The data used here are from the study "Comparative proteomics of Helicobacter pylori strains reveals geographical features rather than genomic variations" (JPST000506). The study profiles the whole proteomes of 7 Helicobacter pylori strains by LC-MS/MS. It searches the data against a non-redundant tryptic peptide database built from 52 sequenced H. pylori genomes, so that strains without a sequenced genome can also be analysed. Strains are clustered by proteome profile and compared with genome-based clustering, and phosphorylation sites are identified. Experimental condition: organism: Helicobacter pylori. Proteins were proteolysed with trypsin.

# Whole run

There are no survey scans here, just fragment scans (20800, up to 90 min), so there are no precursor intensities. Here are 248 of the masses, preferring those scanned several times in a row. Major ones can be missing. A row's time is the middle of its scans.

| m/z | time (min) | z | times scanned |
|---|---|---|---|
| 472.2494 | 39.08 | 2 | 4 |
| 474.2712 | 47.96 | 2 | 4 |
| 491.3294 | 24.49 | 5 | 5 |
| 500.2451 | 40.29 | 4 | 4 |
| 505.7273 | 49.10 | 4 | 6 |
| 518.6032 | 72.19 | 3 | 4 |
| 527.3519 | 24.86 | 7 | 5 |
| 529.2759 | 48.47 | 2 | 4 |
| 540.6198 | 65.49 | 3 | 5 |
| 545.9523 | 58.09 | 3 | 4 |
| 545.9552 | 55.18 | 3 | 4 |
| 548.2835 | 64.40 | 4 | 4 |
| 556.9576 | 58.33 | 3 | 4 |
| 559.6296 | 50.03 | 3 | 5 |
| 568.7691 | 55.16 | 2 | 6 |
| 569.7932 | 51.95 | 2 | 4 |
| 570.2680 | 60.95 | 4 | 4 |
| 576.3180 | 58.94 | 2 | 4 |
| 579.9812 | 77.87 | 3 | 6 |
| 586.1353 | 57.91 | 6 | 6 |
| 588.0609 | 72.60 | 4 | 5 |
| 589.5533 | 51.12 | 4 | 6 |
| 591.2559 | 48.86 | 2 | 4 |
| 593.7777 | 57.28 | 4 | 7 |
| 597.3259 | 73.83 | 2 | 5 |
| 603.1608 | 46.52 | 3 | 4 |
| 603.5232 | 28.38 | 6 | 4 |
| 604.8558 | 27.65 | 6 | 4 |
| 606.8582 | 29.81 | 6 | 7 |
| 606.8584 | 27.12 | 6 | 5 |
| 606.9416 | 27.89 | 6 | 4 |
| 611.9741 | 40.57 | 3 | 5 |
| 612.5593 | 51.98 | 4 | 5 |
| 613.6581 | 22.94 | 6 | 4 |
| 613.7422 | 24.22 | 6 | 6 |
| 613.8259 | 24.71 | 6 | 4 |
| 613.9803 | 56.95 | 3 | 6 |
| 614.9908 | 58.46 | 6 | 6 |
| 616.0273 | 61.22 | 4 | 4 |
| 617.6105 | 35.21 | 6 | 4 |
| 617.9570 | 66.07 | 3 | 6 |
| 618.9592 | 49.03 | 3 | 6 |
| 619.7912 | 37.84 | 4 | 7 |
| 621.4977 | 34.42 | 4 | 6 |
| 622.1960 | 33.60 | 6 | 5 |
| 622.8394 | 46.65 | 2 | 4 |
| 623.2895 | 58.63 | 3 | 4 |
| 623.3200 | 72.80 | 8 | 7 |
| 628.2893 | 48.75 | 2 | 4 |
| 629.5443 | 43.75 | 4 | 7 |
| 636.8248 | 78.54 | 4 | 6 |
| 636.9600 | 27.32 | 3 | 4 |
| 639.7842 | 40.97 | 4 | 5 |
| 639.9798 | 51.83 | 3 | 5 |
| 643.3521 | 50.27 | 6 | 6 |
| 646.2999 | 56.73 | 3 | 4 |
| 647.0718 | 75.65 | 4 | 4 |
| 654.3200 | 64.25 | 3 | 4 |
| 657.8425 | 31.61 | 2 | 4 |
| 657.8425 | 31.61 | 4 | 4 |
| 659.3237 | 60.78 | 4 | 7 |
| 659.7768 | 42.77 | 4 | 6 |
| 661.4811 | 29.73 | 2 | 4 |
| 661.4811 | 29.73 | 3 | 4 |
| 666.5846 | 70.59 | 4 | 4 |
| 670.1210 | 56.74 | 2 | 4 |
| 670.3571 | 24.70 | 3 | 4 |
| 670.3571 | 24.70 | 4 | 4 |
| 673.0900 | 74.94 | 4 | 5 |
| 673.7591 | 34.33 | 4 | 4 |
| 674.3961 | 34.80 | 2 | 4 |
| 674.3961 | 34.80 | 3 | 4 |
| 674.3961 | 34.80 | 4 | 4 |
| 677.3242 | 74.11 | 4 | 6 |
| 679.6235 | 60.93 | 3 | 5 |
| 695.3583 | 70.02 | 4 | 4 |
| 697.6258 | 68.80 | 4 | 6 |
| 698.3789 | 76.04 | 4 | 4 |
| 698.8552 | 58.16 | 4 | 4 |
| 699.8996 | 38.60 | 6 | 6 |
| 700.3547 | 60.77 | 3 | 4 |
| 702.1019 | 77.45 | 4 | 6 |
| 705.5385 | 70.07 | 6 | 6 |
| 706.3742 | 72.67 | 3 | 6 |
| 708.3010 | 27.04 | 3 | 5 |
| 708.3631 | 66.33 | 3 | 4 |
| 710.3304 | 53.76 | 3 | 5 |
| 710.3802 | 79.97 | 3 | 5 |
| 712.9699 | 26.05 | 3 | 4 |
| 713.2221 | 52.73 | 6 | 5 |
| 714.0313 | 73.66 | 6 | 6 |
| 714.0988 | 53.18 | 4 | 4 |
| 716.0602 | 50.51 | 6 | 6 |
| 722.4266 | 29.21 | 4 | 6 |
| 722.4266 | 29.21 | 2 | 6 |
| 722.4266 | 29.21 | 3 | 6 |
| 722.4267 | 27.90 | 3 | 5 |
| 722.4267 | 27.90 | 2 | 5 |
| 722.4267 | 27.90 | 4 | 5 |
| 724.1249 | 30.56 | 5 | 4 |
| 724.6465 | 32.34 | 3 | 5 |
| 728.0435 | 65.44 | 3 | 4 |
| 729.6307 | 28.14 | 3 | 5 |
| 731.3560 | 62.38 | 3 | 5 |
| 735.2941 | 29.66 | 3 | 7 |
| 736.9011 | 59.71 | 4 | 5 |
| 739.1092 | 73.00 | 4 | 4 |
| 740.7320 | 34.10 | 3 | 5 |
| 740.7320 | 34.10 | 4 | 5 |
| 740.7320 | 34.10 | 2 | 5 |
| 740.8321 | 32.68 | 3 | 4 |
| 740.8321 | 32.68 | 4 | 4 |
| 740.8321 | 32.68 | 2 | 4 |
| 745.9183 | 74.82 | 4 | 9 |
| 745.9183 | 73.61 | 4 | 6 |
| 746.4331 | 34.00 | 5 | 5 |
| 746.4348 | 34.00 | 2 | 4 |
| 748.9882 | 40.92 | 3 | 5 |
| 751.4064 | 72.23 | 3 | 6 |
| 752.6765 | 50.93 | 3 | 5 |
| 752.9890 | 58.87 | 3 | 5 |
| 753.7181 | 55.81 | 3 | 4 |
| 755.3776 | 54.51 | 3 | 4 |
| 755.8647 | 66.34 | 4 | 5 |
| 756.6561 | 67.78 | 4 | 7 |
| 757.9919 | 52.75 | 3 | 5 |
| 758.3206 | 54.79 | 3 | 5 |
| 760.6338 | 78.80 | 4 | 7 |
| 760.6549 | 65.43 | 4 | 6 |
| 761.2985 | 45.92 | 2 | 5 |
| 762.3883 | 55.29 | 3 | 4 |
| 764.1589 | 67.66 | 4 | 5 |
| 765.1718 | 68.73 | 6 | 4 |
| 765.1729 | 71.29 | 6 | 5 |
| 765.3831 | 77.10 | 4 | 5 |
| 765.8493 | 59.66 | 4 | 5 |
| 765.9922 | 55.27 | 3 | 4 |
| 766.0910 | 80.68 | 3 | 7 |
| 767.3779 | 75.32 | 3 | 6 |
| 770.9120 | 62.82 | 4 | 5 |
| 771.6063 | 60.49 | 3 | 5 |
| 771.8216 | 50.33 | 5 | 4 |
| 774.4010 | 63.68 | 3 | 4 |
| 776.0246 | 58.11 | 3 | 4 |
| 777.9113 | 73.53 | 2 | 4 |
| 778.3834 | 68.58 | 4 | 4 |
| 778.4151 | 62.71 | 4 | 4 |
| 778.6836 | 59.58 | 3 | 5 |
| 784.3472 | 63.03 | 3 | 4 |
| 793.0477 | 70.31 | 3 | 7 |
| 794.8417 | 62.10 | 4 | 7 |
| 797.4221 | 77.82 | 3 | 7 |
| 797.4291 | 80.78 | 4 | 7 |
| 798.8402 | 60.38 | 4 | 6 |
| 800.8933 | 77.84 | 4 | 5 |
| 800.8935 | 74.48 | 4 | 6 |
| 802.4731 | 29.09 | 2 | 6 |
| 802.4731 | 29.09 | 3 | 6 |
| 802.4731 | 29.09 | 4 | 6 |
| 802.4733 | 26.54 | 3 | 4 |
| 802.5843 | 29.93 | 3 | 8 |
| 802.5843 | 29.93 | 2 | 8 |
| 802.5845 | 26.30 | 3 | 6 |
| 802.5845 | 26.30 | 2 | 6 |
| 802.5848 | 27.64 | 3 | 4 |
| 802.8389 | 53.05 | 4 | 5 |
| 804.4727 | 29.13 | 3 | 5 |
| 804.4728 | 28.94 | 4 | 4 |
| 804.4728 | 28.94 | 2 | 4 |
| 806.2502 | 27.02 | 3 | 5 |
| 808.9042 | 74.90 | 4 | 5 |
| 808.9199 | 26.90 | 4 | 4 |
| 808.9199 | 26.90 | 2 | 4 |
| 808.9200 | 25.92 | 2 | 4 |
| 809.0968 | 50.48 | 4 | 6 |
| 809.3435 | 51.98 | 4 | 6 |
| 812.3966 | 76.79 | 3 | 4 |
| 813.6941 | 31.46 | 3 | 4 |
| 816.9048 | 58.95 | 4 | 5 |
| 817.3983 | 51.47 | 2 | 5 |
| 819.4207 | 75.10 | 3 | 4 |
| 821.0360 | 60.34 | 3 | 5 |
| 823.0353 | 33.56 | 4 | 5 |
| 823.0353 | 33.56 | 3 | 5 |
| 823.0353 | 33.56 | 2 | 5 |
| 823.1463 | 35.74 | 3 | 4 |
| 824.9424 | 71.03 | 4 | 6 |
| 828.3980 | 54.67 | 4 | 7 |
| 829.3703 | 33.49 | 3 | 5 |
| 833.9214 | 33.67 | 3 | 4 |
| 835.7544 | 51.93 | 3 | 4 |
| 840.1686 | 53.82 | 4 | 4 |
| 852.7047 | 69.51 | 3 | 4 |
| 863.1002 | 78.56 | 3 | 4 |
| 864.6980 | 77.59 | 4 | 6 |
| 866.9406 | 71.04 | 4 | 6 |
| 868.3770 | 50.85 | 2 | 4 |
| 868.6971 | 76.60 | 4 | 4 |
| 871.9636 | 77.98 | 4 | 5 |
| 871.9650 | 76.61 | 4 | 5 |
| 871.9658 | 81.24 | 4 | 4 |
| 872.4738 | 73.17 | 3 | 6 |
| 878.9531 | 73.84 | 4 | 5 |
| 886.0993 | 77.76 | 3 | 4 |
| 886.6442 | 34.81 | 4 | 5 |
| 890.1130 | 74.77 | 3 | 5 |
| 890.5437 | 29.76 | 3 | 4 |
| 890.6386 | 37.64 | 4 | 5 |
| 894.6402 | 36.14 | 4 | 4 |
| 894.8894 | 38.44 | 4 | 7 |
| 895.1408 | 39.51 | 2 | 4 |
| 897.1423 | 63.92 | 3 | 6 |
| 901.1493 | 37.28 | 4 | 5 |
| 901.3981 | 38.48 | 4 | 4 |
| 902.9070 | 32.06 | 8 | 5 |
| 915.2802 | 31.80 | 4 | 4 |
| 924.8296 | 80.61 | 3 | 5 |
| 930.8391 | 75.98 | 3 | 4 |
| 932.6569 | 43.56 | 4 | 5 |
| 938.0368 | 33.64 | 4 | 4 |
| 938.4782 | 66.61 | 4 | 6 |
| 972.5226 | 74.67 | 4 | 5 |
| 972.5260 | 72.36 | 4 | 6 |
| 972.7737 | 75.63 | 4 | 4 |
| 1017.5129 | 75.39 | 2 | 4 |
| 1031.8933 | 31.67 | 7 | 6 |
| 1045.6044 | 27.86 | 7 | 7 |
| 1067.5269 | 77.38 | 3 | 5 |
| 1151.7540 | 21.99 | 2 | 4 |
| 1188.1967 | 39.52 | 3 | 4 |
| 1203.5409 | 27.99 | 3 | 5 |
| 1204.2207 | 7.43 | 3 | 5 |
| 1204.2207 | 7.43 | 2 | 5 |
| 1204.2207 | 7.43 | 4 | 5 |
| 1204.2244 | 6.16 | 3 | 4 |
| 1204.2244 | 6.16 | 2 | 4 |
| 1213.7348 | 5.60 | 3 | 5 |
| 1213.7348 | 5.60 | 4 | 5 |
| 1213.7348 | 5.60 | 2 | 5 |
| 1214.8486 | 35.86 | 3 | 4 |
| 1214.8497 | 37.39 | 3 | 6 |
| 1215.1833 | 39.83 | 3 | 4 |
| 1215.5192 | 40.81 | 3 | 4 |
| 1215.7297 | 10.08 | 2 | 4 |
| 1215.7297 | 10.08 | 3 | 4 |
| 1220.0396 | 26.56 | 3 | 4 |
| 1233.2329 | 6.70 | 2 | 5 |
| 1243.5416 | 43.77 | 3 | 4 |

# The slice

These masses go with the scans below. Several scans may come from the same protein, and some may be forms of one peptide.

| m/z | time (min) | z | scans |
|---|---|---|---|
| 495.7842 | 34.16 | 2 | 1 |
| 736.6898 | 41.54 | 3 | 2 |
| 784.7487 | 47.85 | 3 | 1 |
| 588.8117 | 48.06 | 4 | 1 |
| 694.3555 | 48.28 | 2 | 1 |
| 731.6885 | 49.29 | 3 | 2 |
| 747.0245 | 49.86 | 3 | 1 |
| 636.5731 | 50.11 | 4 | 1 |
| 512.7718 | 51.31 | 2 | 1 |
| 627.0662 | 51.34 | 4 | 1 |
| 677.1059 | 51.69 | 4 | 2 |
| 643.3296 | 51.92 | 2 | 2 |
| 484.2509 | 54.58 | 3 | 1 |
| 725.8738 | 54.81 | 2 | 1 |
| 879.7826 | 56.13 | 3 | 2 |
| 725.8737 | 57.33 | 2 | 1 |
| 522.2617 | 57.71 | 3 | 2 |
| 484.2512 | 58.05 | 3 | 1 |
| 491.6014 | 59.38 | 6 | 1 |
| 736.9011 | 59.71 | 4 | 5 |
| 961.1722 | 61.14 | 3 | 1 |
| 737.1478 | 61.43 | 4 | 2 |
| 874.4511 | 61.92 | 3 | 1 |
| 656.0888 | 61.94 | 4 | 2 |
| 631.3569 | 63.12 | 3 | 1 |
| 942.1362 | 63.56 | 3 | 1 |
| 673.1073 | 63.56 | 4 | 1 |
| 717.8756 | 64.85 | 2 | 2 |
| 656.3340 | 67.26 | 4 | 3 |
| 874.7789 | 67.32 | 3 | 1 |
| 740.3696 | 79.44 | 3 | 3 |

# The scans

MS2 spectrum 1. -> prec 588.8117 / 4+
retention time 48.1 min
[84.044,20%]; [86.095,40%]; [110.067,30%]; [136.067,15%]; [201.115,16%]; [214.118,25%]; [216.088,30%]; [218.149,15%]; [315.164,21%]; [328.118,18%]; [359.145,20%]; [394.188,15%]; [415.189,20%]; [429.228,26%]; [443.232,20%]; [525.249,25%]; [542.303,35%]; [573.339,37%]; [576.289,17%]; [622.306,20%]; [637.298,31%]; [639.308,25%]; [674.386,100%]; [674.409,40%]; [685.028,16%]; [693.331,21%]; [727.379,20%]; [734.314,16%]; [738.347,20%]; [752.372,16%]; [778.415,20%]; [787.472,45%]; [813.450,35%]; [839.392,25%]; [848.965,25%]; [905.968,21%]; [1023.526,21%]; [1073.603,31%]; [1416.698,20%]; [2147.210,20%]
Likeliest peptide: VNTNINAMNAHVQSALTQNALK [0.90]
Protein: Flagellin A (flaA, P0A0S1)
Matched peaks: 84.044 is immonium Q-NH3, 86.095 is immonium L/I, 214.118 is b2+, 315.164 is b3+, 542.303 is b5+, 573.339 is y5+, 639.308 is b6-NH3+, 674.386 is y6+, 727.379 is b7+, 787.472 is y7+, 905.968 is y17++, 1073.603 is y10+

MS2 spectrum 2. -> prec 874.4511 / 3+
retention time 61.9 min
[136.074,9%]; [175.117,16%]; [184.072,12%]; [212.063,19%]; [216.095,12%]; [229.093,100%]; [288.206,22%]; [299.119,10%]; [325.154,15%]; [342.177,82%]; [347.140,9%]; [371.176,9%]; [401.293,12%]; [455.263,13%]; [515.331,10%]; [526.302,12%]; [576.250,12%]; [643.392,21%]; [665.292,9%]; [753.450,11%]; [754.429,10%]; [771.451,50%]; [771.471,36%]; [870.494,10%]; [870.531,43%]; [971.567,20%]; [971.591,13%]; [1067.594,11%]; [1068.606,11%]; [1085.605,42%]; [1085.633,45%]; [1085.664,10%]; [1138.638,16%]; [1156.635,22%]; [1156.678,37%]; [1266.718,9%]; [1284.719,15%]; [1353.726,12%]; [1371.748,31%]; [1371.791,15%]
Likeliest peptide: NNILAQSGSYAMSQANTVQQNILR [0.99]
Protein: Flagellin A (flaA, P0A0S1)
Matched peaks: 136.074 is immonium Y, 175.117 is y1+, 212.063 is b2-NH3+, 229.093 is b2+, 288.206 is y2+, 325.154 is b3-NH3+, 342.177 is b3+, 347.140 is MSQ internal, 401.293 is y3+, 455.263 is b4+, 515.331 is y4+, 526.302 is b5+, 643.392 is y5+, 754.429 is y6-NH3+, 771.451 is y6+, 870.531 is y7+, 971.567 is y8+, 1067.594 is y9-H2O+, 1068.606 is y9-H2O+ iso1, 1085.605 is y9+, 1138.638 is y10-H2O+, 1156.635 is y10+, 1284.719 is y11+, 1353.726 is y12-H2O+, 1371.748 is y12+

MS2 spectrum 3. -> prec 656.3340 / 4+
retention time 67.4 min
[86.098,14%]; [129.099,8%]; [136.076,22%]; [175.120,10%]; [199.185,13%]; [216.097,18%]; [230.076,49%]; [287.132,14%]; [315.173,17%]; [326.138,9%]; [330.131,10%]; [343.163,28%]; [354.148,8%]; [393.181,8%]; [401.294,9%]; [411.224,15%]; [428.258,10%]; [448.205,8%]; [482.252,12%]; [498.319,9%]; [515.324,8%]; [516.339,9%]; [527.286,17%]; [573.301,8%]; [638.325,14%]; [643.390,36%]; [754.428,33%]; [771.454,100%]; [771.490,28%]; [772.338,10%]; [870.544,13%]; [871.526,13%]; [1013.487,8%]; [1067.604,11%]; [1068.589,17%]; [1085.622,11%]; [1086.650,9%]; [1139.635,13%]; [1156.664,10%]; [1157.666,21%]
Relative to scan 2, this peptide measures about 0.98 Da heavier. Shared peaks include scan 2's y1+, y3+, y4+, y5+, y6+ and y9+. Moved by the same mass: scan 2's b2+ to 230.076, b5+ to 527.286.
Likeliest peptide: NN(+0.98)ILAQSGSYAMSQANTVQQNILR [0.55]; or N(+0.98)NILAQSGSYAMSQANTVQQNILR [0.35]
Localization is not certain.
Protein: Flagellin A (flaA, P0A0S1)
Matched peaks under the best match: 86.098 is immonium L/I, 136.076 is immonium Y, 175.120 is y1+, 216.097 is QS internal, 230.076 is b2+, 315.173 is a3+, 326.138 is b3-NH3+, 343.163 is b3+, 401.294 is y3+, 515.324 is y4+, 527.286 is b5+, 638.325 is b6-NH3+, 643.390 is y5+, 754.428 is y6-NH3+, 771.454 is y6+, 1067.604 is y9-H2O+, 1068.589 is y9-NH3+, 1085.622 is y9+, 1139.635 is y10-NH3+, 1156.664 is y10+

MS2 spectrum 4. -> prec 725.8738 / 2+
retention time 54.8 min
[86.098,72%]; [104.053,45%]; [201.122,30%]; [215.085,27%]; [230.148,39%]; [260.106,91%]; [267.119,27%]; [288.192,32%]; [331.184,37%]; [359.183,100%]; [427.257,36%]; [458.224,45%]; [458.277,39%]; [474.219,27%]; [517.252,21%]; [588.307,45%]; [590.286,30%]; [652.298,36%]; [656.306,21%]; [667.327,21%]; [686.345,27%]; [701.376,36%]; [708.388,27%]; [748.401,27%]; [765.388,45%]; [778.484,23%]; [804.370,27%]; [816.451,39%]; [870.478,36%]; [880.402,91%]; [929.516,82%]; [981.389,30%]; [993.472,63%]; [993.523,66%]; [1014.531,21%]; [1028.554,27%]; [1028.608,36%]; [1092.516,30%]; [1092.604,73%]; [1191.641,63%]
Likeliest peptide: GAMVVIDIAESAM(+15.99)K [0.90]
Protein: Flagellin A (flaA, P0A0S1)
Matched peaks: 86.098 is immonium L/I, 104.053 is immonium M, 260.106 is b3+, 427.257 is VVID internal, 652.298 is y6+, 686.345 is b7+, 765.388 is y7+, 870.478 is b9+, 880.402 is y8+, 1191.641 is y11+

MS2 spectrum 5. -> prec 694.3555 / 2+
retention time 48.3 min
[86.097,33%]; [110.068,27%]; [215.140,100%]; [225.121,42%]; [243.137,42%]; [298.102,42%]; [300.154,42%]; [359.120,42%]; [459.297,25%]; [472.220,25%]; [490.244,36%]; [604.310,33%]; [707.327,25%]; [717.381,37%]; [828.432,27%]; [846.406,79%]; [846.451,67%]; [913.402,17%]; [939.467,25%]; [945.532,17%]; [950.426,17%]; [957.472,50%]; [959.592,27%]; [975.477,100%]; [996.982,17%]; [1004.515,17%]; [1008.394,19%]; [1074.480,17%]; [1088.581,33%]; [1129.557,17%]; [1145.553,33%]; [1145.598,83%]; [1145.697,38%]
Likeliest peptide: ELGLEEINDEVK [0.99]
Protein: a variant or close relative of Chaperone protein HtpG (htpG, P56116)
Matched peaks: 86.097 is immonium L/I, 215.140 is a2+, 225.121 is b2-H2O+, 243.137 is b2+, 300.154 is b3+, 359.120 is NDE internal, 490.244 is y4+, 717.381 is y6+, 846.406 is y7+, 975.477 is y8+, 1145.553 is y10+

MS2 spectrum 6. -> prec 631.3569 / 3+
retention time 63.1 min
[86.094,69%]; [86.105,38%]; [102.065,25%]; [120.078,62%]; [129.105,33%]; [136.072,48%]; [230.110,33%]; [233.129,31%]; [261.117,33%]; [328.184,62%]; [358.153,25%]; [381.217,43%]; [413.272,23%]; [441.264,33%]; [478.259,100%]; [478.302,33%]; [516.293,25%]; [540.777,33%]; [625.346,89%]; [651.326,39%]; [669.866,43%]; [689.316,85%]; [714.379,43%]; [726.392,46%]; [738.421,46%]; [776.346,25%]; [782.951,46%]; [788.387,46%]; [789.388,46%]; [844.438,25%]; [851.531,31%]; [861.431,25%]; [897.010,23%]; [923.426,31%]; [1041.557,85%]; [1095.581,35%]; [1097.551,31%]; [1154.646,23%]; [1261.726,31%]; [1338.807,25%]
Likeliest peptide: VDILLDKDEIIFPYAK [0.99]
Protein: 2-oxoacid:acceptor oxidoreductase family protein (oorC, A0A0J8K0E3)
Matched peaks: 86.094 is immonium L/I, 120.078 is immonium F, 328.184 is b3+, 381.217 is y3+, 441.264 is b4+, 478.259 is y4+, 625.346 is y5+, 669.866 is y11++, 726.392 is y12++, 738.421 is y6+, 782.951 is y13++, 897.010 is y15++, 1041.557 is b9+, 1095.581 is y9+, 1154.646 is b10+

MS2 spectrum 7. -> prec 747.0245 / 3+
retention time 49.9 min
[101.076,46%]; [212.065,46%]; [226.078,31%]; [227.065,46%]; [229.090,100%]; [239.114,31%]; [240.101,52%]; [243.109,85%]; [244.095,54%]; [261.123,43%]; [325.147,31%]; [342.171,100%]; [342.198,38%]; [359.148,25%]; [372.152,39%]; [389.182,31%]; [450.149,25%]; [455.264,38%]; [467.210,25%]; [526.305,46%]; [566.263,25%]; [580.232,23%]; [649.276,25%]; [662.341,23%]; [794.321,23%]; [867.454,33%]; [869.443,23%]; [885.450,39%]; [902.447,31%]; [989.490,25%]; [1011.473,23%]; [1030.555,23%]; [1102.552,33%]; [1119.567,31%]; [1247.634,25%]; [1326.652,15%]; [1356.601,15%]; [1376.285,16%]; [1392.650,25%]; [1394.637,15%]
Compared with scan 2, this peptide measures about 382.28 Da lighter. The peaks in common include that scan's b2+, b4+ and b5+. Moved by the same mass: scan 2's y11+ to 902.447 (y8+ here), y12+ to 989.490 (y9+ here).
Likeliest peptide: NNILAQSGSYAMSQANTVQQN [0.90]
Protein: Flagellin A (flaA, P0A0S1)
Matched peaks: 212.065 is b2-NH3+, 229.090 is b2+, 244.095 is y2-NH3+, 261.123 is y2+, 325.147 is b3-NH3+, 372.152 is y3-NH3+, 389.182 is y3+, 455.264 is b4+, 526.305 is b5+, 867.454 is b9-H2O+, 885.450 is b9+, 902.447 is y8+, 989.490 is y9+, 1119.567 is b11+

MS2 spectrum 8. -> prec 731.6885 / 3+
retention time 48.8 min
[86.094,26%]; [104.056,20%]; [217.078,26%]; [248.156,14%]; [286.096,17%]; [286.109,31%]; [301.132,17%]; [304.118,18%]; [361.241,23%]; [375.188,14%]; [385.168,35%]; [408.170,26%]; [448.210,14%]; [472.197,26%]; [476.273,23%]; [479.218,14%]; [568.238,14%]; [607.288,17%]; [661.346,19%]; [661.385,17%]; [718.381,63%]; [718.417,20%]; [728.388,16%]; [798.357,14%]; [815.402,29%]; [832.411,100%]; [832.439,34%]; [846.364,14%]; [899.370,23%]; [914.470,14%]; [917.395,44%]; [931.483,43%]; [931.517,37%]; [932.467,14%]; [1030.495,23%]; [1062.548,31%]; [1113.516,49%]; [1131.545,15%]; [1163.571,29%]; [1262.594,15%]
Likeliest peptide: TDSVSDGPSALTMVNGGQDLTK [0.99]
Protein: Flagellin A (flaA, P0A0S1) (or a close relative)
Matched peaks: 86.094 is immonium L/I, 217.078 is b2+, 248.156 is y2+, 304.118 is b3+, 361.241 is y3+, 385.168 is b4-H2O+, 472.197 is b5-H2O+, 476.273 is y4+, 661.346 is y6+, 718.381 is y7+, 815.402 is y8-NH3+, 832.411 is y8+, 846.364 is b9+, 899.370 is b10-H2O+, 914.470 is y9-NH3+, 917.395 is b10+, 931.483 is y9+, 1113.516 is b12-H2O+, 1163.571 is y11+

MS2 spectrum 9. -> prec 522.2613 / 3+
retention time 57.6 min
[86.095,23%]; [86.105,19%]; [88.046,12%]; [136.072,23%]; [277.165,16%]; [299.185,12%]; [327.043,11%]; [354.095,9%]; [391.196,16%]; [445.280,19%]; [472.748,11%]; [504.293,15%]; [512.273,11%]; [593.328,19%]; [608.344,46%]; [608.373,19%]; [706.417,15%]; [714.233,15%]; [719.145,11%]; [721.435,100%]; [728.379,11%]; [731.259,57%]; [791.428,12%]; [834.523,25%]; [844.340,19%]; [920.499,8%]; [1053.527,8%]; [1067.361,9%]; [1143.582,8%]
Likeliest peptide: DGDEANEIIYNLAK [0.90]
Protein: Iron-sulfur cluster-binding protein (DD776_01115, A0A438W3E0)
Matched peaks: 86.095 is immonium L/I, 445.280 is y4+, 608.344 is y5+, 714.233 is b7-NH3+, 721.435 is y6+, 731.259 is b7+, 834.523 is y7+, 844.340 is b8+

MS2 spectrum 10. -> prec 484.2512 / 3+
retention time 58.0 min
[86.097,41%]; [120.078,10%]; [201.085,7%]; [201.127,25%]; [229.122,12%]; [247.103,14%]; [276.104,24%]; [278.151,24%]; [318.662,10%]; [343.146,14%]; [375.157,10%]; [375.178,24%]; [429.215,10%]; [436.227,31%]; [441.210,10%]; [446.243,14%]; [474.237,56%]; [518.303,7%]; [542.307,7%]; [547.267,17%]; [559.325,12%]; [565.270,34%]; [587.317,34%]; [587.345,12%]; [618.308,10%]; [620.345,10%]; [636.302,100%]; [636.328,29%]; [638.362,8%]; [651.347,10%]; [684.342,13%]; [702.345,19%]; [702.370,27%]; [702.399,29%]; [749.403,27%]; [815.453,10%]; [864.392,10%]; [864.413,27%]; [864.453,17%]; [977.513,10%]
Likeliest peptide: GAM(+15.99)VVIDIAESAMK [0.99]
Protein: Flagellin A (flaA, P0A0S1)
Matched peaks: 86.097 is immonium L/I, 276.104 is b3+, 278.151 is y2+, 436.227 is y4+, 446.243 is a5+, 474.237 is b5+, 559.325 is a6+, 565.270 is y5+, 587.317 is b6+, 636.302 is y6+, 684.342 is b7-H2O+, 702.345 is b7+, 864.413 is y8+, 977.513 is y9+

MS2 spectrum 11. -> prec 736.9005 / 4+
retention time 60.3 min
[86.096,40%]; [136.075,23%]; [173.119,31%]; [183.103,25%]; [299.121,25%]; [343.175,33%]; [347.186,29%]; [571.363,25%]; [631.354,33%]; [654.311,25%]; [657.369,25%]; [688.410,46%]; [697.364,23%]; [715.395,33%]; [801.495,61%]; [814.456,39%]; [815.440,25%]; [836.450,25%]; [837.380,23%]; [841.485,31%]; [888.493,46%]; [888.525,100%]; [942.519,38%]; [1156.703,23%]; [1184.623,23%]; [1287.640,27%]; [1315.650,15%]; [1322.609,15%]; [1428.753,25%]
Likeliest peptide: VRSDLGSVQNQMISTVNNISITQVNVK [0.90]
Protein: Flagellin A (flaA, P0A0S1)
Matched peaks: 86.096 is immonium L/I, 688.410 is y6+, 697.364 is b7-H2O+, 715.395 is b7+, 801.495 is y7+, 814.456 is b8+, 888.525 is y8+, 942.519 is b9+, 1184.623 is b11+, 1315.650 is b12+, 1428.753 is b13+

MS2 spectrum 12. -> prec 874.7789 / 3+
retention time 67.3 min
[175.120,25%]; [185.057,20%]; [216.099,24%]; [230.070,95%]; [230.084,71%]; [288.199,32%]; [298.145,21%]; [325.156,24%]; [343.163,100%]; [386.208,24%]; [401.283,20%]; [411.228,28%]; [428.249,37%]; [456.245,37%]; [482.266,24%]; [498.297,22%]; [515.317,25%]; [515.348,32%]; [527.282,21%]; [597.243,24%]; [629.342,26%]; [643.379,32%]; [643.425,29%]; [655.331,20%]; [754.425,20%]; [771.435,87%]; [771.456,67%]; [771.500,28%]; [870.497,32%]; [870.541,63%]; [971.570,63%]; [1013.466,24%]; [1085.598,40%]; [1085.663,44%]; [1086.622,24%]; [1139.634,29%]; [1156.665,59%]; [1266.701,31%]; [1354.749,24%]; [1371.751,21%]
Compared with scan 2, the neutral mass is about 0.98 Da heavier. The peaks in common include scan 2's y1+, y2+, y3+, y5+, y6+, y8+, y9+ and y12+. Moved by the same mass: that scan's b3+ to 343.163, b4+ to 456.245, b5+ to 527.282.
Likeliest peptide: NN(+0.98)ILAQSGSYAMSQANTVQQNILR [0.55]; or N(+0.98)NILAQSGSYAMSQANTVQQNILR [0.45]
Localization is not certain.
Protein: Flagellin A (flaA, P0A0S1)
Matched peaks under the best match: 175.120 is y1+, 216.099 is QS internal, 288.199 is y2+, 325.156 is b3-H2O+, 343.163 is b3+, 401.283 is y3+, 428.249 is a4+, 456.245 is b4+, 498.297 is y4-NH3+, 527.282 is b5+, 643.379 is y5+, 655.331 is b6+, 754.425 is y6-NH3+, 771.456 is y6+, 971.570 is y8+, 1085.598 is y9+, 1139.634 is y10-NH3+, 1156.665 is y10+, 1266.701 is y11-H2O+, 1371.751 is y12+

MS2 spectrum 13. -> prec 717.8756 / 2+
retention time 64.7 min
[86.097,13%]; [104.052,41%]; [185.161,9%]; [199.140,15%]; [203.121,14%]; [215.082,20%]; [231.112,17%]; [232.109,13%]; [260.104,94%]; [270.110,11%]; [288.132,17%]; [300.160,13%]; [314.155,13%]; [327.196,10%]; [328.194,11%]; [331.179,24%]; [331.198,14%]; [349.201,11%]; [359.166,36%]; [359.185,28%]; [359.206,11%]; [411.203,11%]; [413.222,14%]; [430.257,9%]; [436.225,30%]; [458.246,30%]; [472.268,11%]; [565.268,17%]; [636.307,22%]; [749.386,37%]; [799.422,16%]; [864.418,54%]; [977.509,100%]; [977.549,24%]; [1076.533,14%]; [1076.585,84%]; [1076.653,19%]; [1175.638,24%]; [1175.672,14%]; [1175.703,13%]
Relative to scan 10, the neutral mass is about 16.00 Da lighter. Shared peaks include that scan's y4+, y5+, y6+, y8+ and y9+. Moved by the same mass: scan 10's b3+ to 260.104, b5+ to 458.246.
Likeliest peptide: GAMVVIDIAESAMK [0.99]
Protein: Flagellin A (flaA, P0A0S1)
Matched peaks: 86.097 is immonium L/I, 104.052 is immonium M, 232.109 is a3+, 260.104 is b3+, 300.160 is DIA internal, 331.179 is y3-H2O+, 436.225 is y4+, 458.246 is b5+, 565.268 is y5+, 636.307 is y6+, 749.386 is y7+, 864.418 is y8+, 977.509 is y9+, 1076.585 is y10+, 1175.638 is y11+

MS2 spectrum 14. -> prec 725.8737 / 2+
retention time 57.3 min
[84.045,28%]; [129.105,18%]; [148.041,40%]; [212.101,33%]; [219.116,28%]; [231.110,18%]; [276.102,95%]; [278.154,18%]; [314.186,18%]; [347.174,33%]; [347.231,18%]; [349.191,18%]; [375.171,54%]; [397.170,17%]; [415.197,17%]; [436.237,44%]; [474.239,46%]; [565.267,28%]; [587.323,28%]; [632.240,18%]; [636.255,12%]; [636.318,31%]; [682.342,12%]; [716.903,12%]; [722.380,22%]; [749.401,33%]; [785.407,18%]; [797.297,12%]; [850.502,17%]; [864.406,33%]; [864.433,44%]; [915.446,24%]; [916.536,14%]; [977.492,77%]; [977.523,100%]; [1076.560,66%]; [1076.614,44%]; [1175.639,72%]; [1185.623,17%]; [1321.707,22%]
The same neutral mass as scan 10, in a different charge state. Shared peaks include that scan's b3+, b5+, b6+, y2+, y5+, y8+ and y9+.
Likeliest peptide: GAM(+15.99)VVIDIAESAMK [0.99]
Protein: Flagellin A (flaA, P0A0S1)
Matched peaks: 84.045 is immonium E-H2O, 276.102 is b3+, 278.154 is y2+, 347.174 is a4+, 349.191 is y3+, 375.171 is b4+, 474.239 is b5+, 565.267 is y5+, 587.323 is b6+, 864.406 is y8+, 977.492 is y9+, 1076.560 is y10+, 1175.639 is y11+

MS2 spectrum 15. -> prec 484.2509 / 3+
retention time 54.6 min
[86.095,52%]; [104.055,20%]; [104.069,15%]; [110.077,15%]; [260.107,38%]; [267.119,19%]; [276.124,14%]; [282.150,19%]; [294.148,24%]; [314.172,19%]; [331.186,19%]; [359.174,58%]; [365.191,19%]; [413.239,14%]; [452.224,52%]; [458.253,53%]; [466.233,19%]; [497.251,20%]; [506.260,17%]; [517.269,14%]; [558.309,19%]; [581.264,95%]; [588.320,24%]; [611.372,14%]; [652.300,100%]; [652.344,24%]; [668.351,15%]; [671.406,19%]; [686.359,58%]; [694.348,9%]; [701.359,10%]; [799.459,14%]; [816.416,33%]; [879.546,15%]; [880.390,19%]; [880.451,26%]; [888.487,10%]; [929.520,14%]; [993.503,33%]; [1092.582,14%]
Same neutral mass as scan 4, in a different charge state and at about the same time. Shared peaks include scan 4's b3+, b7+ and y6+.
Likeliest peptide: GAMVVIDIAESAM(+15.99)K [0.99]
Protein: Flagellin A (flaA, P0A0S1)
Matched peaks: 86.095 is immonium L/I, 104.055 is immonium M, 260.107 is b3+, 294.148 is y2+, 314.172 is IAE internal, 359.174 is b4+, 365.191 is y3+, 413.239 is IDIA internal, 452.224 is y4+, 458.253 is b5+, 497.251 is y9++, 581.264 is y5+, 652.300 is y6+, 668.351 is b7-H2O+, 686.359 is b7+, 816.416 is y8-CH4SO+, 993.503 is y9+, 1092.582 is y10+

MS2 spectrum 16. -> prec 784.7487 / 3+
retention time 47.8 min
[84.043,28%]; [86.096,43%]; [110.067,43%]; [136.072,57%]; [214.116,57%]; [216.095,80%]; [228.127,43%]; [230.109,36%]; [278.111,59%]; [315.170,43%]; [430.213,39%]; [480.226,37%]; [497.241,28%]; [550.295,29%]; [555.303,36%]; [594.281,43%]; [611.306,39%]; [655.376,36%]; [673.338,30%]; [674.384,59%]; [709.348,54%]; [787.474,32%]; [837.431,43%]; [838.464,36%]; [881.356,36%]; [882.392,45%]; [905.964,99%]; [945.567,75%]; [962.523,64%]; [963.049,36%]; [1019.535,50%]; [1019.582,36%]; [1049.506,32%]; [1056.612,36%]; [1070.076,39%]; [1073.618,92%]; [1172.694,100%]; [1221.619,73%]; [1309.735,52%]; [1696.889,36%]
Same neutral mass as scan 1, at another charge and at about the same time. Shared peaks include scan 1's b2+, b3+, y6+, y7+, y10+ and y17++.
Likeliest peptide: VNTNINAMNAHVQSALTQNALK [0.90]
Protein: Flagellin A (flaA, P0A0S1)
Matched peaks: 86.096 is immonium L/I, 214.116 is b2+, 315.170 is b3+, 430.213 is INAM internal, 655.376 is y12++, 674.384 is y6+, 787.474 is y7+, 905.964 is y17++, 962.523 is y18++, 1019.535 is y19++, 1070.076 is y20++, 1073.618 is y10+, 1172.694 is y11+, 1309.735 is y12+, 1696.889 is y16+

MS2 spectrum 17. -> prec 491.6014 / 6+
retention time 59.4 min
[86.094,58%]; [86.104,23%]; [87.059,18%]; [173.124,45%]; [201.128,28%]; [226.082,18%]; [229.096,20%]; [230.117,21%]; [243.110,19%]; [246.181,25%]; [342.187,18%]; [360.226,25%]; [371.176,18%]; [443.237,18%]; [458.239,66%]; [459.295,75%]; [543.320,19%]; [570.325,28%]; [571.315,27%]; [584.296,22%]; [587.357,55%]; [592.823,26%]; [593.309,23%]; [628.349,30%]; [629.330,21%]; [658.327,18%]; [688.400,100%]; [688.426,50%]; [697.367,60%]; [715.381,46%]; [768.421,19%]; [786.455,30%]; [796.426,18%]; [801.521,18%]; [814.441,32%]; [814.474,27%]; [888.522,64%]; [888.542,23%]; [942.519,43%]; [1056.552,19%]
The same neutral mass as scan 11, in a different charge state. Shared peaks include scan 11's b7+, b8+, b9+, y6+ and y8+.
Likeliest peptide: VRSDLGSVQNQMISTVNNISITQVNVK [0.99]
Protein: Flagellin A (flaA, P0A0S1)
Matched peaks: 86.094 is immonium L/I, 229.096 is NN internal, 230.117 is TQ internal, 243.110 is QN internal, 246.181 is y2+, 360.226 is y3+, 458.239 is b4+, 459.295 is y4+, 570.325 is y5-NH3+, 571.315 is b5+, 584.296 is b11-NH3++, 587.357 is y5+, 628.349 is b6+, 658.327 is b12++, 688.400 is y6+, 697.367 is b7-H2O+, 715.381 is b7+, 786.455 is a8+, 796.426 is b8-H2O+, 814.441 is b8+, 888.522 is y8+, 942.519 is b9+, 1056.552 is b10+

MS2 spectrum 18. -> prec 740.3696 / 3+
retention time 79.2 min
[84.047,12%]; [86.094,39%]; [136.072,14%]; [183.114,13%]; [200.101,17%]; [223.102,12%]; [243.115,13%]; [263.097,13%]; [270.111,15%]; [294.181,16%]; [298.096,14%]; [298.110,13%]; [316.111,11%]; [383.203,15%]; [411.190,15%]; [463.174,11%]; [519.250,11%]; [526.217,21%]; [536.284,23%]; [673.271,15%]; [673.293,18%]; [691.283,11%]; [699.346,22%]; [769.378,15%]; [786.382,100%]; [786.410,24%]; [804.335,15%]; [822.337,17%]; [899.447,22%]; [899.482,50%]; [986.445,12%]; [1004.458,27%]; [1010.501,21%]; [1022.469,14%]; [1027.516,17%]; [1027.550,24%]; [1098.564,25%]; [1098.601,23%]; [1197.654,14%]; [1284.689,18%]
Likeliest peptide: EGEIDFMLSVAQISYNQFK [0.99]
Protein: 2-oxoacid:acceptor oxidoreductase family protein (oorC, A0A0J8K0E3)
Matched peaks: 86.094 is immonium L/I, 200.101 is AQ internal, 294.181 is y2+, 316.111 is b3+, 411.190 is b4-H2O+, 519.250 is y4-NH3+, 526.217 is b5-H2O+, 536.284 is y4+, 673.293 is b6-H2O+, 691.283 is b6+, 699.346 is y5+, 786.382 is y6+, 804.335 is b7-H2O+, 822.337 is b7+, 899.447 is y7+, 1004.458 is b9-H2O+, 1010.501 is y8-NH3+, 1022.469 is b9+, 1027.516 is y8+, 1098.564 is y9+

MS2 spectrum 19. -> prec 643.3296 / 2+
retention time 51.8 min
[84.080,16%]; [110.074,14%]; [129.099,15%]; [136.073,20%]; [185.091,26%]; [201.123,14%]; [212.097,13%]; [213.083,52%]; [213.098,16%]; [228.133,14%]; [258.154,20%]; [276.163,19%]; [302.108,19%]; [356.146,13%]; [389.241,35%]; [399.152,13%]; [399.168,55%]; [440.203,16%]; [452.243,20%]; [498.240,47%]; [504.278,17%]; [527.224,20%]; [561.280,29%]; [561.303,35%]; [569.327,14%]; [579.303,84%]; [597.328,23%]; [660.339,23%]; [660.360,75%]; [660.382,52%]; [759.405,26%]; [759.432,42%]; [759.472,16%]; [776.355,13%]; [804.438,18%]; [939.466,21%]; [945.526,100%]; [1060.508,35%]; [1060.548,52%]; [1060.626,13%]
Likeliest peptide: GAPDWVVGDLEK [0.99]
Protein: LPP20 lipoprotein (lpp20, P0A0V0)
Matched peaks: 84.080 is immonium K-NH3, 389.241 is y3+, 399.168 is PDW internal, 498.240 is PDWV internal, 504.278 is y4+, 527.224 is b5+, 561.280 is y5+, 579.303 is y10++, 660.360 is y6+, 759.432 is y7+, 945.526 is y8+, 1060.548 is y9+

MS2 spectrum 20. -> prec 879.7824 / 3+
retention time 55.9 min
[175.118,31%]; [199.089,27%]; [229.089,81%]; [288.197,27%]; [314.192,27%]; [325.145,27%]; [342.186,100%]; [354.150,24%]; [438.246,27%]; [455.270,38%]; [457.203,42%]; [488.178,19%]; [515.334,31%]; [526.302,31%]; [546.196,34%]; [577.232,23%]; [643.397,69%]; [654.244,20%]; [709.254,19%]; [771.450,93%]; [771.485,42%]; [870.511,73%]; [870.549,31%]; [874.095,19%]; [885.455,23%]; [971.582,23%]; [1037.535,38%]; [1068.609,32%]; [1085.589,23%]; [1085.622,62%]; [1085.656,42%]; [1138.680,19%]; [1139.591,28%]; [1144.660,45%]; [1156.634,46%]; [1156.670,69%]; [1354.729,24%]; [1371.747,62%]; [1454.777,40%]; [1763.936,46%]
Against scan 2, this peptide measures about 15.99 Da heavier. The peaks in common include that scan's y4+, y5+, y6+, y7+, y8+, y9+, y10+ and y12+.
Likeliest peptide: NNILAQSGSYAM(+15.99)SQANTVQQNILR [0.99]
Protein: Flagellin A (flaA, P0A0S1)
Matched peaks: 175.118 is y1+, 229.089 is b2+, 325.145 is b3-NH3+, 342.186 is b3+, 438.246 is b4-NH3+, 455.270 is b4+, 515.334 is y4+, 526.302 is b5+, 643.397 is y5+, 771.450 is y6+, 870.511 is y7+, 874.095 is parent-NH3+++, 885.455 is b9+, 971.582 is y8+, 1068.609 is y9-NH3+, 1085.622 is y9+, 1139.591 is y21-H2O++, 1156.634 is y10+, 1354.729 is y12-NH3+, 1371.747 is y12+, 1454.777 is y13-CH4SO+

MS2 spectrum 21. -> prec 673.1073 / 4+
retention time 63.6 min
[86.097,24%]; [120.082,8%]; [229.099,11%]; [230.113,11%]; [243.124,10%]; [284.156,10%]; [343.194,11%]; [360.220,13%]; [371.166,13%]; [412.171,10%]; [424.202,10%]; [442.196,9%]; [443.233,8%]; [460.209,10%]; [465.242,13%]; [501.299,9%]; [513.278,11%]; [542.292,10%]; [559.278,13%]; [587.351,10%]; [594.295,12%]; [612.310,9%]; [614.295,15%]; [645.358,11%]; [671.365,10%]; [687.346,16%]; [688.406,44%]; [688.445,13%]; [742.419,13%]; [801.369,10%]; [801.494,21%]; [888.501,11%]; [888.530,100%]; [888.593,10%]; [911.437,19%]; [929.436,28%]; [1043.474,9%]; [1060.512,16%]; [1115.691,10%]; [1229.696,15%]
Against scan 17, this peptide measures about 255.16 Da lighter. Shared peaks include that scan's y3+, y5+ and y6+. Shifted by that mass: that scan's b7+ to 460.209 (b5+ here), b8+ to 559.278 (b6+ here), b10+ to 801.369 (b8+ here).
Likeliest peptide: SDLGSVQNQMISTVNNISITQVNVK [0.90]
Protein: Flagellin A (flaA, P0A0S1)
Matched peaks: 86.097 is immonium L/I, 230.113 is TQ internal, 343.194 is y3-NH3+, 360.220 is y3+, 442.196 is b5-H2O+, 460.209 is b5+, 501.299 is y9++, 559.278 is b6+, 587.351 is y5+, 671.365 is y6-NH3+, 688.406 is y6+, 801.369 is b8+, 801.494 is y7+, 888.501 is y8+, 911.437 is b9-H2O+, 929.436 is b9+, 1229.696 is y11+

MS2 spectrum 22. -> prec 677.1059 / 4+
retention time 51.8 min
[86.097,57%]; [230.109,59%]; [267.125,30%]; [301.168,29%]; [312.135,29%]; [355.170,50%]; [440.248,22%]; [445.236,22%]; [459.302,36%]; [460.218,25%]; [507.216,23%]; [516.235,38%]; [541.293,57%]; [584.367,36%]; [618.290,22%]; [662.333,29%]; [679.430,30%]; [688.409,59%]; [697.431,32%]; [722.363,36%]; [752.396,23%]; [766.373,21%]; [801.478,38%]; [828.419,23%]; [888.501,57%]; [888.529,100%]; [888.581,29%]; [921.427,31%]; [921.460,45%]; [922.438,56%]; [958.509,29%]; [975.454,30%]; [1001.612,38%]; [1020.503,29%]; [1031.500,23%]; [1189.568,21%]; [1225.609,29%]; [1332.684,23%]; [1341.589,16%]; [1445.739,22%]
Compared with scan 17, this peptide measures about 239.17 Da lighter. The peaks in common include that scan's y4+, y6+ and y8+.
Likeliest peptide: SDLGSVQNQM(+15.99)ISTVNNISITQVNVK [0.60]; or another sequence or form [0.40]
Protein: Flagellin A (flaA, P0A0S1), if the peptide is right
Matched peaks: 86.097 is immonium L/I, 355.170 is b4-H2O+, 459.302 is y4+, 688.409 is y6+, 888.529 is y8+, 1001.612 is y9+, 1189.568 is b11+

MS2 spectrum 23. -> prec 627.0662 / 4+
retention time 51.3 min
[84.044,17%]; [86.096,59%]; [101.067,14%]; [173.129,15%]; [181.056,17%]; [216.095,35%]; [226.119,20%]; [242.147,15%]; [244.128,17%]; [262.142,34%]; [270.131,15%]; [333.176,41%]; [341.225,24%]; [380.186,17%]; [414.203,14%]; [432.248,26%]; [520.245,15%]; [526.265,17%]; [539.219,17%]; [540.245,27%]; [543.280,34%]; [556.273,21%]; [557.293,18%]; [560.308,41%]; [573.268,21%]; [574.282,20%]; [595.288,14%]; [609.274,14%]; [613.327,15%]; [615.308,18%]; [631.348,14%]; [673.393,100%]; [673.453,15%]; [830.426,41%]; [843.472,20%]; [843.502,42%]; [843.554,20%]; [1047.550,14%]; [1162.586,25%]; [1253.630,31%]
Likeliest peptide: SQASSLGQAIANTNDGM(+15.99)GIIQVADK [0.90]
Protein: Flagellin A (flaA, P0A0S1)
Matched peaks: 84.044 is immonium Q-NH3, 86.096 is immonium L/I, 244.128 is y2-H2O+, 262.142 is y2+, 333.176 is y3+, 414.203 is QVAD internal, 432.248 is y4+, 543.280 is y5-NH3+, 556.273 is b6-H2O+, 560.308 is y5+, 574.282 is b6+, 673.393 is y6+, 843.502 is y8+, 1047.550 is y10+, 1162.586 is y11+

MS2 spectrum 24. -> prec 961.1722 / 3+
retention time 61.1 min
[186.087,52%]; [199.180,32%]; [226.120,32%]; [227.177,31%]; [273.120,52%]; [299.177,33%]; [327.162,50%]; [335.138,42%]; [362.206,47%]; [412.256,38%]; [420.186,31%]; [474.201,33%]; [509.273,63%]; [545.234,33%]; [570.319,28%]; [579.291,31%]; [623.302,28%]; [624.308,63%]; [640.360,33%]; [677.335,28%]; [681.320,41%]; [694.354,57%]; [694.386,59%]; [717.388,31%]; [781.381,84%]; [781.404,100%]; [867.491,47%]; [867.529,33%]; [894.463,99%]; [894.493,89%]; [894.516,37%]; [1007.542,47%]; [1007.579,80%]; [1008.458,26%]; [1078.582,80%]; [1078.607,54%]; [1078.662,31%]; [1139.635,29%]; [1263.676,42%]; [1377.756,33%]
Likeliest peptide: LIQGLDNIGNTTTYNGQALLSGQFTNK [0.90]
Protein: Flagellin A (flaA, P0A0S1)
Matched peaks: 199.180 is a2+, 227.177 is b2+, 273.120 is GNT internal, 362.206 is y3+, 412.256 is b4+, 420.186 is SGQF internal, 509.273 is y4+, 640.360 is b6+, 677.335 is y6-NH3+, 694.354 is y6+, 781.381 is y7+, 867.491 is b8+, 894.463 is y8+, 1007.542 is y9+, 1078.582 is y10+, 1263.676 is y12+

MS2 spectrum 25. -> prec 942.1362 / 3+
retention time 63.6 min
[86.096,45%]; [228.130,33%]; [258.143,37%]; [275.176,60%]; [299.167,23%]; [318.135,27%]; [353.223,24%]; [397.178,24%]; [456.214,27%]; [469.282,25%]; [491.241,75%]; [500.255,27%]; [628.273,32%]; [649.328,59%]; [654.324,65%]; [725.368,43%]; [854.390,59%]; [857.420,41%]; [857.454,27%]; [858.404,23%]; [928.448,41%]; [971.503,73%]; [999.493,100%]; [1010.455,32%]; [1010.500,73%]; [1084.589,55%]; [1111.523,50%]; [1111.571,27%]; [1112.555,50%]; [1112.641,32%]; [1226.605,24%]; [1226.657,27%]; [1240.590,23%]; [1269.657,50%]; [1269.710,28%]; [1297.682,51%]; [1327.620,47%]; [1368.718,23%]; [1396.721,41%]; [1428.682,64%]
Likeliest peptide: NDSDGRLVAAINAVTSETGVEAYTDQK [0.99]
Protein: Flagellin A (flaA, P0A0S1)
Matched peaks: 86.096 is immonium L/I, 258.143 is y2-NH3+, 275.176 is y2+, 456.214 is b9-NH3++, 491.241 is y4+, 500.255 is b10++, 649.328 is b13++, 854.390 is y7+, 857.420 is b8+, 928.448 is b9+, 999.493 is b10+, 1111.523 is y10+, 1112.555 is b11+, 1226.605 is b12+, 1240.590 is y11+, 1327.620 is y12+, 1368.718 is a14+, 1396.721 is b14+

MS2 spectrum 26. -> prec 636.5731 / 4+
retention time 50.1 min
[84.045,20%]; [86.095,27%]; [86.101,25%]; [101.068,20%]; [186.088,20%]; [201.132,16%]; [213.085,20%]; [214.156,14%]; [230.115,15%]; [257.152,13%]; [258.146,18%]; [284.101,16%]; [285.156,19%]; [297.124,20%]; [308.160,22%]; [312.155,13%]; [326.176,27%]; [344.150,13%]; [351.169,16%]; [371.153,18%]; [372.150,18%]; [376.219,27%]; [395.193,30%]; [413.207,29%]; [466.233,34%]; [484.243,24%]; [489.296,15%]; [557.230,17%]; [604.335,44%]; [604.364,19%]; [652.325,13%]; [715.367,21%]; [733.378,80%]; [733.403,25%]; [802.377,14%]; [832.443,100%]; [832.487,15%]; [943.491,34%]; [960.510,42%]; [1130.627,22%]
Likeliest peptide: no confident match

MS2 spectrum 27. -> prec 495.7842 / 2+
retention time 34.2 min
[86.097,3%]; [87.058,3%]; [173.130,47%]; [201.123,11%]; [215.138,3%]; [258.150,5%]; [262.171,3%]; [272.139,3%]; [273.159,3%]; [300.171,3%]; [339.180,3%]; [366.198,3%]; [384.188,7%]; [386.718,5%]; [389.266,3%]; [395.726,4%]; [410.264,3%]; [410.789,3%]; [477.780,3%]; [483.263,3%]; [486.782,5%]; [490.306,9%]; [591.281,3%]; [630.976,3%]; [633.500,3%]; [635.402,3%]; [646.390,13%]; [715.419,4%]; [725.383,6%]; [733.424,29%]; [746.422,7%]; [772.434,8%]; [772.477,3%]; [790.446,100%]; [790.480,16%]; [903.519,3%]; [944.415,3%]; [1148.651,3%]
Likeliest peptide: SLGSGVTTLR [0.99]
Protein: Flagellin A (flaA, P0A0S1)
Matched peaks: 86.097 is immonium L/I, 173.130 is a2+, 201.123 is b2+, 258.150 is b3+, 384.188 is b5-H2O+, 386.718 is y8-H2O++, 395.726 is y8++, 483.263 is b6-H2O+, 486.782 is parent-H2O++, 490.306 is y4+, 646.390 is y6+, 715.419 is y7-H2O+, 733.424 is y7+, 772.434 is y8-H2O+, 790.446 is y8+, 903.519 is y9+

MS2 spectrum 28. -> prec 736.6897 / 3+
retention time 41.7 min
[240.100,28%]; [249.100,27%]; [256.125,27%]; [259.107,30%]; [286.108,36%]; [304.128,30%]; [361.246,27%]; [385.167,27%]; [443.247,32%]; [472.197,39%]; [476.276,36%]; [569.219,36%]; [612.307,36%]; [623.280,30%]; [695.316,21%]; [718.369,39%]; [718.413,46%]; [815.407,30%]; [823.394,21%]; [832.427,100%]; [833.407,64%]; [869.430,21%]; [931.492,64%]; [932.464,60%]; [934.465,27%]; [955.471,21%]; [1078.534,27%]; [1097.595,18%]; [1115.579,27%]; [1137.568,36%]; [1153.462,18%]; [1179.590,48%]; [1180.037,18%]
Likeliest peptide: TDSVSNGPSALTM(+15.99)VNGGQDLTK [0.90]
Protein: Flagellin A (flaA, P0A0S1)
Matched peaks: 259.107 is SNG internal, 286.108 is b3-H2O+, 361.246 is y3+, 385.167 is b4-H2O+, 472.197 is b5-H2O+, 476.276 is y4+, 718.369 is y7+, 815.407 is y8-NH3+, 832.427 is y8+, 931.492 is y9+, 1078.534 is y10+, 1115.579 is y11-CH4SO+, 1179.590 is y11+

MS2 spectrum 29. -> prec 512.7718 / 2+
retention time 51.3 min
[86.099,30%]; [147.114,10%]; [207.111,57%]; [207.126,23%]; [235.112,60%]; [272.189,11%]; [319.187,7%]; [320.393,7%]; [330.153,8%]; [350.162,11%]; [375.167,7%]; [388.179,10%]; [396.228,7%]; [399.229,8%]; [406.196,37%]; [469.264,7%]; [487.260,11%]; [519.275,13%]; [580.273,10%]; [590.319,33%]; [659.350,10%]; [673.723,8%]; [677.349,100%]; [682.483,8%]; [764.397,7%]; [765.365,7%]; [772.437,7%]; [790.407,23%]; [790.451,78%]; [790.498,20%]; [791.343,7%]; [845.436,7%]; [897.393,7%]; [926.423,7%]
Likeliest peptide: SFLSALSGDK [0.99]
Protein: a variant or close relative of Chaperone protein HtpG (htpG, P56116)
Matched peaks: 86.099 is immonium L/I, 147.114 is y1+, 207.111 is a2+, 235.112 is b2+, 388.179 is y4-H2O+, 406.196 is y4+, 469.264 is y9++, 519.275 is y5+, 590.319 is y6+, 659.350 is y7-H2O+, 677.349 is y7+, 772.437 is y8-H2O+

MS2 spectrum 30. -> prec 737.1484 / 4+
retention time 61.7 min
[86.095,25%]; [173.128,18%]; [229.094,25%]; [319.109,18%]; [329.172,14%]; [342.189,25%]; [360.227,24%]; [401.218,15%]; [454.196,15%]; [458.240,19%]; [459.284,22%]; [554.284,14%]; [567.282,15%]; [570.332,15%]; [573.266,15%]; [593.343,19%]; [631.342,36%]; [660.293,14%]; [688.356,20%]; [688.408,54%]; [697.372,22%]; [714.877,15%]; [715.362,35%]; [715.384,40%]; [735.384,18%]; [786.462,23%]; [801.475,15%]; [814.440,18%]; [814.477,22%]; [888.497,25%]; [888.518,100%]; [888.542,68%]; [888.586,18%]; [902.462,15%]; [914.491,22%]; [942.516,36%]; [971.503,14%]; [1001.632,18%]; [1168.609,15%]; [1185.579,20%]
Likeliest peptide: VRSDLGSVQN(+0.98)QMISTVNNISITQVNVK [0.40]; or VRSDLGSVQNQ(+0.98)MISTVNNISITQVNVK [0.25]; or VRSDLGSVQNQMISTVNNISITQVNVK isolated at M+1 [0.10]; or VRSDLGSVQNQMISTVN(+0.98)NISITQVNVK [0.05]; or another sequence or form [0.20]
Protein: Flagellin A (flaA, P0A0S1), if the peptide is right
Matched peaks under the best match: 86.095 is immonium L/I, 229.094 is NN internal, 360.227 is y3+, 458.240 is b4+, 459.284 is y4+, 554.284 is b5-NH3+, 570.332 is y5-NH3+, 688.408 is y6+, 697.372 is b7-H2O+, 715.362 is b13++, 715.384 is b7+, 801.475 is y7+, 814.440 is b8+, 888.518 is y8+, 942.516 is b9+, 1185.579 is b11+

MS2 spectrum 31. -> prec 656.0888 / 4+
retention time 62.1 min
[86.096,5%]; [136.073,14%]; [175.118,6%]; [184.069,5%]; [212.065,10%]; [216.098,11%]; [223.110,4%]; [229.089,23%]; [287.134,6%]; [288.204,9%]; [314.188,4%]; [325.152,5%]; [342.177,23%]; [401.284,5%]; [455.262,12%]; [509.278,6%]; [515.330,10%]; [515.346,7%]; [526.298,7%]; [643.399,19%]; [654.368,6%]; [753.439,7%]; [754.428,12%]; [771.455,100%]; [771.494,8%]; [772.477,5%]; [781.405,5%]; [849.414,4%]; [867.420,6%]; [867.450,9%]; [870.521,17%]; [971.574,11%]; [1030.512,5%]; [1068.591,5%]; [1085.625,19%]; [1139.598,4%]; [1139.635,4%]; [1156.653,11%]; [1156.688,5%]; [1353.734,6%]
Same neutral mass as scan 2, in a different charge state and at about the same time. Shared peaks include scan 2's y3+, y4+, y5+, y6+, y7+, y8+, y9+ and y10+.
Likeliest peptide: NNILAQSGSYAMSQANTVQQNILR [0.99]
Protein: Flagellin A (flaA, P0A0S1)
Matched peaks: 86.096 is immonium L/I, 136.073 is immonium Y, 175.118 is y1+, 212.065 is b2-NH3+, 216.098 is QS internal, 229.089 is b2+, 287.134 is AQS internal, 288.204 is y2+, 314.188 is a3+, 325.152 is b3-NH3+, 342.177 is b3+, 401.284 is y3+, 455.262 is b4+, 509.278 is b5-NH3+, 515.330 is y4+, 526.298 is b5+, 643.399 is y5+, 654.368 is b6+, 754.428 is y6-NH3+, 771.455 is y6+, 867.420 is b9-H2O+, 870.521 is y7+, 971.574 is y8+, 1030.512 is b10-H2O+, 1068.591 is y9-NH3+, 1085.625 is y9+, 1139.635 is y10-NH3+, 1156.653 is y10+, 1353.734 is y12-H2O+

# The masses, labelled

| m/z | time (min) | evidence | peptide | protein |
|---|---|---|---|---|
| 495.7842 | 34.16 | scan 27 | SLGSGVTTLR | flaA |
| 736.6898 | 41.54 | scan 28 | TDSVSNGPSALTM(+15.99)VNGGQDLTK | flaA |
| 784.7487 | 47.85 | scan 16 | VNTNINAMNAHVQSALTQNALK | flaA |
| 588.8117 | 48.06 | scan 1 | VNTNINAMNAHVQSALTQNALK | flaA |
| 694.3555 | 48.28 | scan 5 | ELGLEEINDEVK | a variant or close relative of htpG |
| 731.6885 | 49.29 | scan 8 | TDSVSDGPSALTMVNGGQDLTK | flaA (or a close relative) |
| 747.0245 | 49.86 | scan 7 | NNILAQSGSYAMSQANTVQQN | flaA |
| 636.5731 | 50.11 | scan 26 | not assigned | - |
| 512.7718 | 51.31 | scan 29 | SFLSALSGDK | a variant or close relative of htpG |
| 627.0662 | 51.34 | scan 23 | SQASSLGQAIANTNDGM(+15.99)GIIQVADK | flaA |
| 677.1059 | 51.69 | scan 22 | SDLGSVQNQM(+15.99)ISTVNNISITQVNVK (uncertain) | flaA, if the peptide is right |
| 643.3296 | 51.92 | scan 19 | GAPDWVVGDLEK | lpp20 |
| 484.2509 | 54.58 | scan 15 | GAMVVIDIAESAM(+15.99)K | flaA |
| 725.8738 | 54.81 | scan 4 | GAMVVIDIAESAM(+15.99)K | flaA |
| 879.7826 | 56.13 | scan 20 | NNILAQSGSYAM(+15.99)SQANTVQQNILR | flaA |
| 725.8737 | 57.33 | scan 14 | GAM(+15.99)VVIDIAESAMK | flaA |
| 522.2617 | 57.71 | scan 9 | DGDEANEIIYNLAK | Iron-sulfur cluster-binding protein (A0A438W3E0) |
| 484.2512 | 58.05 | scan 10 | GAM(+15.99)VVIDIAESAMK | flaA |
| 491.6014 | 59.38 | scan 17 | VRSDLGSVQNQMISTVNNISITQVNVK | flaA |
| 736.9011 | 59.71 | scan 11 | VRSDLGSVQNQMISTVNNISITQVNVK | flaA |
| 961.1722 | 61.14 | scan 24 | LIQGLDNIGNTTTYNGQALLSGQFTNK | flaA |
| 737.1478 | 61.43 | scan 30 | VRSDLGSVQN(+0.98)QMISTVNNISITQVNVK (only a guess) | flaA, if the peptide is right |
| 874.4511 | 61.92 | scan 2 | NNILAQSGSYAMSQANTVQQNILR | flaA |
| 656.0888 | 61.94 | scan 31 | NNILAQSGSYAMSQANTVQQNILR | flaA |
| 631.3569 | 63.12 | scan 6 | VDILLDKDEIIFPYAK | oorC |
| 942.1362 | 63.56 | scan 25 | NDSDGRLVAAINAVTSETGVEAYTDQK | flaA |
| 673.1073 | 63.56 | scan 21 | SDLGSVQNQMISTVNNISITQVNVK | flaA |
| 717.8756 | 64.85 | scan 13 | GAMVVIDIAESAMK | flaA |
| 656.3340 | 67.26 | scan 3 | NN(+0.98)ILAQSGSYAMSQANTVQQNILR (site uncertain) | flaA |
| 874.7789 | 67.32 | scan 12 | NN(+0.98)ILAQSGSYAMSQANTVQQNILR (site uncertain) | flaA |
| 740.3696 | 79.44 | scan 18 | EGEIDFMLSVAQISYNQFK | oorC |

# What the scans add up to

- Scans 1, 2, 3, 4, 7, 8, 10, 11, 12, 13, 14, 15, 16, 17, 20, 21, 23, 24, 25, 27, 28 and 31: 12 peptides of Flagellin A (flaA, P0A0S1). These scans cover residues 5-26, 56-80, 119-145, 268-294, 311-332, 409-432, 437-463 and 484-507 of its 510 residues. 1 of the peptides could also come from a close relative. Scans 22 and 30 may belong here too.
- Scans 5 and 29: 2 peptides of Chaperone protein HtpG (htpG, P56116) or of its close relatives.
- Scans 6 and 18: 2 peptides of 2-oxoacid:acceptor oxidoreductase family protein (oorC, A0A0J8K0E3). These scans cover residues 50-84 of its 184 residues.